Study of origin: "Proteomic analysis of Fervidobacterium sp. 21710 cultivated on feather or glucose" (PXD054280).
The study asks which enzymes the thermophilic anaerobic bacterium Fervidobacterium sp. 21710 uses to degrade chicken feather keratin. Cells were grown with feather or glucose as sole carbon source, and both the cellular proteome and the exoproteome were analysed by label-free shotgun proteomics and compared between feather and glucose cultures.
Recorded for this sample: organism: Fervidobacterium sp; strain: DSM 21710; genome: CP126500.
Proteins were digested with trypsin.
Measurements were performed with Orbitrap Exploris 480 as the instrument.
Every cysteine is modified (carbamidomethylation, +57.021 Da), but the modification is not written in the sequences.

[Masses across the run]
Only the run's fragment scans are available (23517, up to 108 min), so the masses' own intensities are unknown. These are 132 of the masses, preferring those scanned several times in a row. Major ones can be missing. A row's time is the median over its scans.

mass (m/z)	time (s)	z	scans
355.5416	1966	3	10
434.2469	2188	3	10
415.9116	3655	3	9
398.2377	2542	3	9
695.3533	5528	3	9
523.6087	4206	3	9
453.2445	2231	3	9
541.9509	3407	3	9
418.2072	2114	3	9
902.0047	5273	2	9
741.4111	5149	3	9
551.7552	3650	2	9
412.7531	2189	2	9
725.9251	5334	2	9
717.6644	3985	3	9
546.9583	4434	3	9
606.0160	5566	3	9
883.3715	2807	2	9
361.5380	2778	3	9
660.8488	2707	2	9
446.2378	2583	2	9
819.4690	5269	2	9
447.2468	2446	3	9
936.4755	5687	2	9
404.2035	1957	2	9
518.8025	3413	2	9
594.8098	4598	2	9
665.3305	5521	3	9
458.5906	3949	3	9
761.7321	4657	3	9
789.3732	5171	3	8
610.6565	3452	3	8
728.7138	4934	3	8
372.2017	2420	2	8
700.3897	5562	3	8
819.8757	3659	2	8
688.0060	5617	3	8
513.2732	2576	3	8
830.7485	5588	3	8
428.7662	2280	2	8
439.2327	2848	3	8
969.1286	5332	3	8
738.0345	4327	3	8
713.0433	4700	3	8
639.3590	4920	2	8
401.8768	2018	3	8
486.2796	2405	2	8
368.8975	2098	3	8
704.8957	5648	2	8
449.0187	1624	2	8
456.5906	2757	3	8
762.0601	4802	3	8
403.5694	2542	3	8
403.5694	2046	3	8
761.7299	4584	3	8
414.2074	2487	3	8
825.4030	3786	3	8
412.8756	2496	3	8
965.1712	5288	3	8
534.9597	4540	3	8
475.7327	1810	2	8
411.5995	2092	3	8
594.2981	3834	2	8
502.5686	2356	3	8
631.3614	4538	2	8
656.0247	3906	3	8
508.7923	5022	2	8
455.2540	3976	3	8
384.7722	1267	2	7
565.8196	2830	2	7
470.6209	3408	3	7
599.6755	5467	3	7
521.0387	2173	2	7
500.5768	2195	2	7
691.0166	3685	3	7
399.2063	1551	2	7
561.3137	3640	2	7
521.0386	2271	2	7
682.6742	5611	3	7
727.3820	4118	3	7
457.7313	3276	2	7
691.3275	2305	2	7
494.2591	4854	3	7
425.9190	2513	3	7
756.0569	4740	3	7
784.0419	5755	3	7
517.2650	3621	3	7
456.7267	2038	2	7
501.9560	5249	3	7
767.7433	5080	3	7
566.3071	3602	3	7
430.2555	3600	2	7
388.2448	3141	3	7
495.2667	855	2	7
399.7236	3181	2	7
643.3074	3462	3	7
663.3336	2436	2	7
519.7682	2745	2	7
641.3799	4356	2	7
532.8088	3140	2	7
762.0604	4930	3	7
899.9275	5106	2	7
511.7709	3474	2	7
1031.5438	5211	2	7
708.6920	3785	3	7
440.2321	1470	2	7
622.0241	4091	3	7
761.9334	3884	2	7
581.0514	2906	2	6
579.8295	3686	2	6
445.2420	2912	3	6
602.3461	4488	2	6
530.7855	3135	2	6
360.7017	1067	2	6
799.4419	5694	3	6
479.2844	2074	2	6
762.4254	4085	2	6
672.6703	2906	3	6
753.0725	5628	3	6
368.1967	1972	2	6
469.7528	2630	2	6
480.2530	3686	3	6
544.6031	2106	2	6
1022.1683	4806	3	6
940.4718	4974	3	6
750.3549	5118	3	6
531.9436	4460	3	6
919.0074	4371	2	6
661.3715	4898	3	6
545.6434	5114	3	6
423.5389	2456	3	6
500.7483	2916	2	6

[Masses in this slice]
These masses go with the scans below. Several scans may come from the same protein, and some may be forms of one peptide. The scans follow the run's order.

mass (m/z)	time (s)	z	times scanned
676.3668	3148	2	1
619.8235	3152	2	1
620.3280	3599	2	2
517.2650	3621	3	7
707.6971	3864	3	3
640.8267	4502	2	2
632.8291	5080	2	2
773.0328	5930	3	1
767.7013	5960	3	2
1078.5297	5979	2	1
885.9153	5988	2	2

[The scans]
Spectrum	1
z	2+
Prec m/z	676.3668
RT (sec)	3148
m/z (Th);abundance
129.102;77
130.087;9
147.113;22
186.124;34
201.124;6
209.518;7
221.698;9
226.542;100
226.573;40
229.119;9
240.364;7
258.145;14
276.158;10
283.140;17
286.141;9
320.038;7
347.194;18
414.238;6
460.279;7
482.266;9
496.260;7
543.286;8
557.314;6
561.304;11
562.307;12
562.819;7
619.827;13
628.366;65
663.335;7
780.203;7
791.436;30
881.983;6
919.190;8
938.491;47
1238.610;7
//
Peptide call: IDGKFYPALAEK
Conf.: 99%
Competing matches: none close
Assigned peaks: 147.11 (y1 +K) | 276.16 (y2 +E) | 347.19 (y3 +A) | 460.28 (y4 +L) | 628.37 (y6 +PA) | 791.44 (y7 +Y) | 938.49 (y8 +F) | 562.31 (y10(2+) +GK) | 619.83 (y11(2+) +D) | 229.12 (b2 +ID) | 286.14 (b3 +G) | 414.24 (b4 +K) | 561.30 (b5 +F) | 129.10 (y1-18) | 130.09 (y1-17) | 543.29 (b5-18) | 201.12 (a2) | 258.15 (a3) | 186.12 (int(GK)) | 482.27 (int(PALAE)) | 496.26 (int(GKFY))

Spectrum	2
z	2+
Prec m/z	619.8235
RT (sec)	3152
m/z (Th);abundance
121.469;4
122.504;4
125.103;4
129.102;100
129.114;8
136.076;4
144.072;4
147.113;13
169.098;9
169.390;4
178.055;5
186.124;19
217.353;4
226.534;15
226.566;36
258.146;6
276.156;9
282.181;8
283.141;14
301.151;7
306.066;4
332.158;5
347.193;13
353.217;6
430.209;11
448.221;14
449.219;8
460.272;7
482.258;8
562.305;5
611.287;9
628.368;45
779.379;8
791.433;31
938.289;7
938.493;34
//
Compared with scan 1, the neutral mass is about 113.09 Da lighter. Shared peaks include scan 1's y1, y2, y3, y4, y6, y7, y8 and y10(2+). Shifted by that mass: scan 1's b4 to 301.15 (b3 here), b5 to 448.22 (b4 here).
Peptide call: DGKFYPALAEK
Conf.: 99%
Competing matches: none close
Assigned peaks: 147.11 (y1 +K) | 276.16 (y2 +E) | 347.19 (y3 +A) | 460.27 (y4 +L) | 628.37 (y6 +PA) | 791.43 (y7 +Y) | 938.49 (y8 +F) | 562.31 (y10(2+) +GK) | 301.15 (b3 +DGK) | 448.22 (b4 +F) | 611.29 (b5 +Y) | 779.38 (b7 +PA) | 482.26 (b9(2+) +LA) | 129.10 (y1-18) | 258.15 (y2-18) | 283.14 (b3-18) | 430.21 (b4-18) | 169.10 (int(PA)) | 186.12 (int(GK)) | 282.18 (int(PAL)) | 353.22 (int(PALA)) | 136.08 (imm Y)

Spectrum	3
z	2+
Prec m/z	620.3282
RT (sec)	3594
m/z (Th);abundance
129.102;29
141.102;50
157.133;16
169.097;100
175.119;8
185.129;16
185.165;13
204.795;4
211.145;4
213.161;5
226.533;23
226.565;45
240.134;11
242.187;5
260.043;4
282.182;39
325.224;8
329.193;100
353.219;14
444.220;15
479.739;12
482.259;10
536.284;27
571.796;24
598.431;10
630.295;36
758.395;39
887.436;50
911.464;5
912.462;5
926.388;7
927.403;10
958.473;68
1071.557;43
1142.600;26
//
Peptide call: PALAEKWDGPR
Conf.: 99%
Competing matches: none close
Assigned peaks: 175.12 (y1 +R) | 329.19 (y3 +GP) | 444.22 (y4 +D) | 630.30 (y5 +W) | 758.40 (y6 +K) | 887.44 (y7 +E) | 958.47 (y8 +A) | 479.74 (y8(2+)) | 1071.56 (y9 +L) | 536.28 (y9(2+)) | 1142.60 (y10 +A) | 571.80 (y10(2+)) | 169.10 (b2 +PA) | 282.18 (b3 +L) | 353.22 (b4 +A) | 482.26 (b5 +E) | 911.46 (b8 +KWD) | 141.10 (a2) | 325.22 (a4) | 157.13 (int(AL-28)) | 185.13 (int(AL)) | 912.46 (b8 M+1)

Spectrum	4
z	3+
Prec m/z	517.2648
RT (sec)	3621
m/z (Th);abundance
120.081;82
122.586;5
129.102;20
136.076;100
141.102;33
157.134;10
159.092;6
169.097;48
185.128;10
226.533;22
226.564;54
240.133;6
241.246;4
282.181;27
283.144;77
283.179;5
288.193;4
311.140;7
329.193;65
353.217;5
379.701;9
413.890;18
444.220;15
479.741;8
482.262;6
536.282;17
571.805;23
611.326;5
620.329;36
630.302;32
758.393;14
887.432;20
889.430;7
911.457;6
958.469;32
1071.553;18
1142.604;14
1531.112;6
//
Compared with scan 3, the neutral mass is about 310.13 Da heavier. Shared peaks include that scan's y6, y7, y8, y8(2+), y9, y9(2+), y10 and y10(2+).
Peptide call: FYPALAEKWDGPR
Conf.: 99%
Competing matches: none close
Assigned peaks: 329.19 (y3 +GPR) | 444.22 (y4 +D) | 630.30 (y5 +W) | 758.39 (y6 +K) | 379.70 (y6(2+)) | 887.43 (y7 +E) | 958.47 (y8 +A) | 479.74 (y8(2+)) | 1071.55 (y9 +L) | 536.28 (y9(2+)) | 1142.60 (y10 +A) | 571.81 (y10(2+)) | 620.33 (y11(2+) +P) | 413.89 (y11(3+)) | 311.14 (b2 +FY) | 611.33 (y11-18(2+)) | 283.14 (a2) | 141.10 (int(PA-28)) | 157.13 (int(AL-28)) | 169.10 (int(PA)) | 185.13 (int(AL)) | 282.18 (int(PAL)) | 353.22 (int(PALA)) | 482.26 (int(PALAE)) | 120.08 (imm F) | 136.08 (imm Y) | 159.09 (imm W)

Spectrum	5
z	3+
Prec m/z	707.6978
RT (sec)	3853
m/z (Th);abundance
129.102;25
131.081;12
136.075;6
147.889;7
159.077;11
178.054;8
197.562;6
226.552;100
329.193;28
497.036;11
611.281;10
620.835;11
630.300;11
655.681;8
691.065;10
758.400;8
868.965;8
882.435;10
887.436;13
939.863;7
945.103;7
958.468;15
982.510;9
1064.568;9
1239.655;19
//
Compared with scan 4, the neutral mass is about 571.30 Da heavier. Shared peaks include scan 4's y3, y5, y6, y7 and y8. Moved by the same mass: scan 4's b2 to 882.44 (b8 here).
Peptide call: SAIDGKFYPALAEKWDGPR
Conf.: 90%
Competing matches: none close
Assigned peaks: 329.19 (y3 +GPR) | 630.30 (y5 +WD) | 758.40 (y6 +K) | 887.44 (y7 +E) | 958.47 (y8 +A) | 1239.66 (y11 +PAL) | 159.08 (b2 +SA) | 882.44 (b8) | 131.08 (a2) | 136.08 (imm Y)

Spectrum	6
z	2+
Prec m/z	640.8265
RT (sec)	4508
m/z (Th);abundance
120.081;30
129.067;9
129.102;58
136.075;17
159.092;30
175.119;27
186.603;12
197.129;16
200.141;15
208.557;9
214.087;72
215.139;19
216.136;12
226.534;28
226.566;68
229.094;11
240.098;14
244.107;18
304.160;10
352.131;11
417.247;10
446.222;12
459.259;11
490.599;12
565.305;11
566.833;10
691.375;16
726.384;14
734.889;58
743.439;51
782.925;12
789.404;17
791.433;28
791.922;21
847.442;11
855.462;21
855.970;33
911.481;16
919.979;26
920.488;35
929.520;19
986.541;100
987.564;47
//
Peptide call: FM[Oxidation]GWGGVLIER
Conf.: 99%
Competing matches: none close
Assigned peaks: 175.12 (y1 +R) | 304.16 (y2 +E) | 417.25 (y3 +I) | 743.44 (y7) | 929.52 (y8 +W) | 986.54 (y9 +G) | 352.13 (b3 +FM[Oxidation]G) | 120.08 (imm F) | 159.09 (imm W)

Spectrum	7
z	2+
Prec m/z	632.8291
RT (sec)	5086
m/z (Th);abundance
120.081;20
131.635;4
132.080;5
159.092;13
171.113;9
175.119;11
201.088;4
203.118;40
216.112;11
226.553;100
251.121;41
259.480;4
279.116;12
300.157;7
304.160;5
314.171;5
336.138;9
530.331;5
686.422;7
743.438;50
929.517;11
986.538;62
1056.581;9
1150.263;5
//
Relative to scan 6, the neutral mass is about 15.99 Da lighter. The peaks in common include scan 6's y1, y2, y7, y8 and y9. Moved by the same mass: that scan's b3 to 336.14.
Peptide call: FMGWGGVLIER
Conf.: 99%
Competing matches: none close
Assigned peaks: 175.12 (y1 +R) | 304.16 (y2 +E) | 530.33 (y4 +LI) | 686.42 (y6 +GV) | 743.44 (y7 +G) | 929.52 (y8 +W) | 986.54 (y9 +G) | 279.12 (b2 +FM) | 336.14 (b3 +G) | 251.12 (a2) | 120.08 (imm F) | 159.09 (imm W)

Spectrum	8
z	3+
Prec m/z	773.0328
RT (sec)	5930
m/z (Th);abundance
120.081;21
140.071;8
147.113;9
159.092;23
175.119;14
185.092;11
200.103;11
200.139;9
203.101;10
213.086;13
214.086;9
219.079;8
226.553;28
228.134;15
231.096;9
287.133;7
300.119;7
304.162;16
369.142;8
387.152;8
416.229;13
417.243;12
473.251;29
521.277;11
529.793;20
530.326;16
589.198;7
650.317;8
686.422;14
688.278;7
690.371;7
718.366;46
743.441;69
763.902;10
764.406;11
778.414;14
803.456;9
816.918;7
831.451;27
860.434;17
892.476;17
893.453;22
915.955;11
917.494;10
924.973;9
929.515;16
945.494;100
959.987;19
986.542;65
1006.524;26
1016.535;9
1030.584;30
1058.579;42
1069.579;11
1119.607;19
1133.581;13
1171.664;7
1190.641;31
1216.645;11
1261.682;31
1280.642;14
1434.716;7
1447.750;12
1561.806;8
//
Against scan 6, this peptide measures about 1036.44 Da heavier. The peaks in common include that scan's y1, y2, y3, y7, y8 and y9.
Peptide call: ETSSSDVIAM[Oxidation]FM[Oxidation]GWGGVLIER
Conf.: 99%
Competing matches: none close
Assigned peaks: 175.12 (y1 +R) | 304.16 (y2 +E) | 417.24 (y3 +I) | 530.33 (y4 +L) | 686.42 (y6 +GV) | 743.44 (y7 +G) | 929.52 (y8 +W) | 986.54 (y9 +G) | 1133.58 (y10 +M[Oxidation]) | 1280.64 (y11 +F) | 231.10 (b2 +ET) | 287.13 (y2-17) | 1069.58 (y10-64) | 1216.65 (y11-64) | 1434.72 (y13-64) | 213.09 (b2-18) | 300.12 (b3-18) | 387.15 (b4-18) | 688.28 (b7-18) | 203.10 (a2) | 120.08 (imm F) | 159.09 (imm W)

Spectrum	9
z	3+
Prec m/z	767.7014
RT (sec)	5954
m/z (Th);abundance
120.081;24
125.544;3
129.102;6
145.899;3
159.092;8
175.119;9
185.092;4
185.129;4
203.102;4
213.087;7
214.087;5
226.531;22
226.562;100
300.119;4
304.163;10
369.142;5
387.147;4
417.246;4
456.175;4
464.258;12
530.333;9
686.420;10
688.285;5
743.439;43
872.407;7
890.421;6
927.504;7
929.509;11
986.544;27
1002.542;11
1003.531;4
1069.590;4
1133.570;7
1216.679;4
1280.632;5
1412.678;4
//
Against scan 8, the neutral mass is about 15.99 Da lighter. Recurring here: scan 8's y3, y4, y6, y7, y8, y9, y10 and y11.
Peptide call: ETSSSDVIAMFM[Oxidation]GWGGVLIER
Conf.: 95%
Competing matches: none close
Assigned peaks: 175.12 (y1 +R) | 304.16 (y2 +E) | 417.25 (y3 +I) | 530.33 (y4 +L) | 686.42 (y6 +GV) | 743.44 (y7 +G) | 929.51 (y8 +W) | 986.54 (y9 +G) | 1133.57 (y10 +M[Oxidation]) | 1280.63 (y11 +F) | 890.42 (b9) | 213.09 (b2-18) | 300.12 (b3-18) | 387.15 (b4-18) | 688.29 (b7-18) | 872.41 (b9-18) | 203.10 (a2) | 185.13 (int(IA)) | 120.08 (imm F) | 159.09 (imm W)

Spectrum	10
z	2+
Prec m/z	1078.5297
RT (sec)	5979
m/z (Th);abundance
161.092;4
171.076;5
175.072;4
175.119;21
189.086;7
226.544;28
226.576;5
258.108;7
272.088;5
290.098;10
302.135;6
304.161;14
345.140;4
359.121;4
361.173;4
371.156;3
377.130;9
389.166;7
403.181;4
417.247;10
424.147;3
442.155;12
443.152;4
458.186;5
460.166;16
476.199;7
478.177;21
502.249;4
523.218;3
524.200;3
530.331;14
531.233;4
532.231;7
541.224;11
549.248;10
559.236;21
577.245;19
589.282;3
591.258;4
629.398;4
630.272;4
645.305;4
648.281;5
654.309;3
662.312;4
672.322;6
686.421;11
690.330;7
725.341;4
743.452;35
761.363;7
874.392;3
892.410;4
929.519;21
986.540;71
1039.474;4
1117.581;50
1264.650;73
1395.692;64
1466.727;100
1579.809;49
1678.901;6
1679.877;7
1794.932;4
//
Relative to scan 7, the neutral mass is about 891.40 Da heavier. Shared peaks include scan 7's y1, y2, y4, y6, y8 and y9.
Peptide call: TSSSDVIAMFMGWGGVLIER
Conf.: 99%
Competing matches: none close
Assigned peaks: 175.12 (y1 +R) | 304.16 (y2 +E) | 417.25 (y3 +I) | 530.33 (y4 +L) | 629.40 (y5 +V) | 686.42 (y6 +G) | 929.52 (y8 +WG) | 986.54 (y9 +G) | 1117.58 (y10 +M) | 1264.65 (y11 +F) | 1395.69 (y12 +M) | 1466.73 (y13 +A) | 1579.81 (y14 +I) | 189.09 (b2 +TS) | 478.18 (b5 +SSD) | 577.25 (b6 +V) | 690.33 (b7 +I) | 761.36 (b8 +A) | 892.41 (b9 +M) | 1039.47 (b10 +F) | 171.08 (b2-18) | 258.11 (b3-18) | 345.14 (b4-18) | 460.17 (b5-18) | 559.24 (b6-18) | 672.32 (b7-18) | 874.39 (b9-18) | 161.09 (a2) | 549.25 (a6) | 175.07 (int(SS)) | 272.09 (int(SSD-18)) | 290.10 (int(SSD)) | 302.14 (int(SDV)) | 377.13 (int(SSSD)) | 389.17 (int(SSDV))

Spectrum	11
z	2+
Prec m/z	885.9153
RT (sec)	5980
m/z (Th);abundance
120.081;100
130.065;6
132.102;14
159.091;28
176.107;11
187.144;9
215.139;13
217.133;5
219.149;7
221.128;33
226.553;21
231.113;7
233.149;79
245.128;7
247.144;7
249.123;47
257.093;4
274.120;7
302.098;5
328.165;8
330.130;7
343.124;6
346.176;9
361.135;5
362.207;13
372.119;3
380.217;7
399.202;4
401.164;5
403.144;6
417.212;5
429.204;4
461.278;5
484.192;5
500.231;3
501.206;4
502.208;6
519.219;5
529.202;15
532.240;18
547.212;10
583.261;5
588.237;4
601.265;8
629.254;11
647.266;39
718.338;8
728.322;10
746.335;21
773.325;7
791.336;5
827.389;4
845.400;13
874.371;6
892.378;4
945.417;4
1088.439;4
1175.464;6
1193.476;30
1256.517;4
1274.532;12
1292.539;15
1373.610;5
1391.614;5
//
Peptide call: WSDGTPFTADDVVFTL
Conf.: 99%
Competing matches: none close
Assigned peaks: 132.10 (y1 +L) | 233.15 (y2 +T) | 380.22 (y3 +F) | 274.12 (b2 +WS) | 547.21 (b5 +DGT) | 791.34 (b7 +PF) | 892.38 (b8 +T) | 1193.48 (b11 +ADD) | 1292.54 (b12 +V) | 1391.61 (b13 +V) | 215.14 (y2-18) | 362.21 (y3-18) | 461.28 (y4-18) | 529.20 (b5-18) | 773.33 (b7-18) | 874.37 (b8-18) | 945.42 (b9-18) | 1175.46 (b11-18) | 1274.53 (b12-18) | 1373.61 (b13-18) | 519.22 (a5) | 217.13 (int(PF-28)) | 219.15 (int(VF-28)) | 221.13 (int(FT-28)) | 231.11 (int(FT-18)) | 245.13 (int(PF)) | 247.14 (int(VF)) | 249.12 (int(FT)) | 302.10 (int(ADD)) | 328.17 (int(TPF-18)) | 330.13 (int(DDV)) | 346.18 (int(TPF)) | 361.14 (int(SDGT)) | 401.16 (int(ADDV)) | 403.14 (int(TADD)) | 417.21 (int(PFTA)) | 532.24 (int(PFTAD)) | 647.27 (int(PFTADD)) | 120.08 (imm F) | 159.09 (imm W)

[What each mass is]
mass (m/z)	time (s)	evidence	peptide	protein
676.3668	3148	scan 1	IDGKFYPALAEK	ABC transporter substrate-binding protein (A0A7V4KD55)
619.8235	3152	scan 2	DGKFYPALAEK	ABC transporter substrate-binding protein (A0A7V4KD55)
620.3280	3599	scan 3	PALAEKWDGPR	ABC transporter substrate-binding protein (A0A7V4KD55)
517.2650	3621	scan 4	FYPALAEKWDGPR	ABC transporter substrate-binding protein (A0A7V4KD55)
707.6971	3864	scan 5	SAIDGKFYPALAEKWDGPR	ABC transporter substrate-binding protein (A0A7V4KD55)
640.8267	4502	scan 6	FM[Oxidation]GWGGVLIER	ABC transporter substrate-binding protein (A0A7V4KD55)
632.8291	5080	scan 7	FMGWGGVLIER	ABC transporter substrate-binding protein (A0A7V4KD55)
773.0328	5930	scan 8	ETSSSDVIAM[Oxidation]FM[Oxidation]GWGGVLIER	ABC transporter substrate-binding protein (A0A7V4KD55)
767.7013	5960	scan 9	ETSSSDVIAMFM[Oxidation]GWGGVLIER	ABC transporter substrate-binding protein (A0A7V4KD55)
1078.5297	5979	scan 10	TSSSDVIAMFMGWGGVLIER	ABC transporter substrate-binding protein (A0A7V4KD55)
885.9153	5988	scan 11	WSDGTPFTADDVVFTL	ABC transporter substrate-binding protein (A0A7V4KD55)

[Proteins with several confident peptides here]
- Scans 1, 2, 3, 4, 5, 6, 7, 8, 9, 10 and 11: 9 peptides of ABC transporter substrate-binding protein (ENL60_01750, A0A7V4KD55, Fervidobacterium pennivorans). These scans cover residues 52-91 and 110-125 of its 577 residues.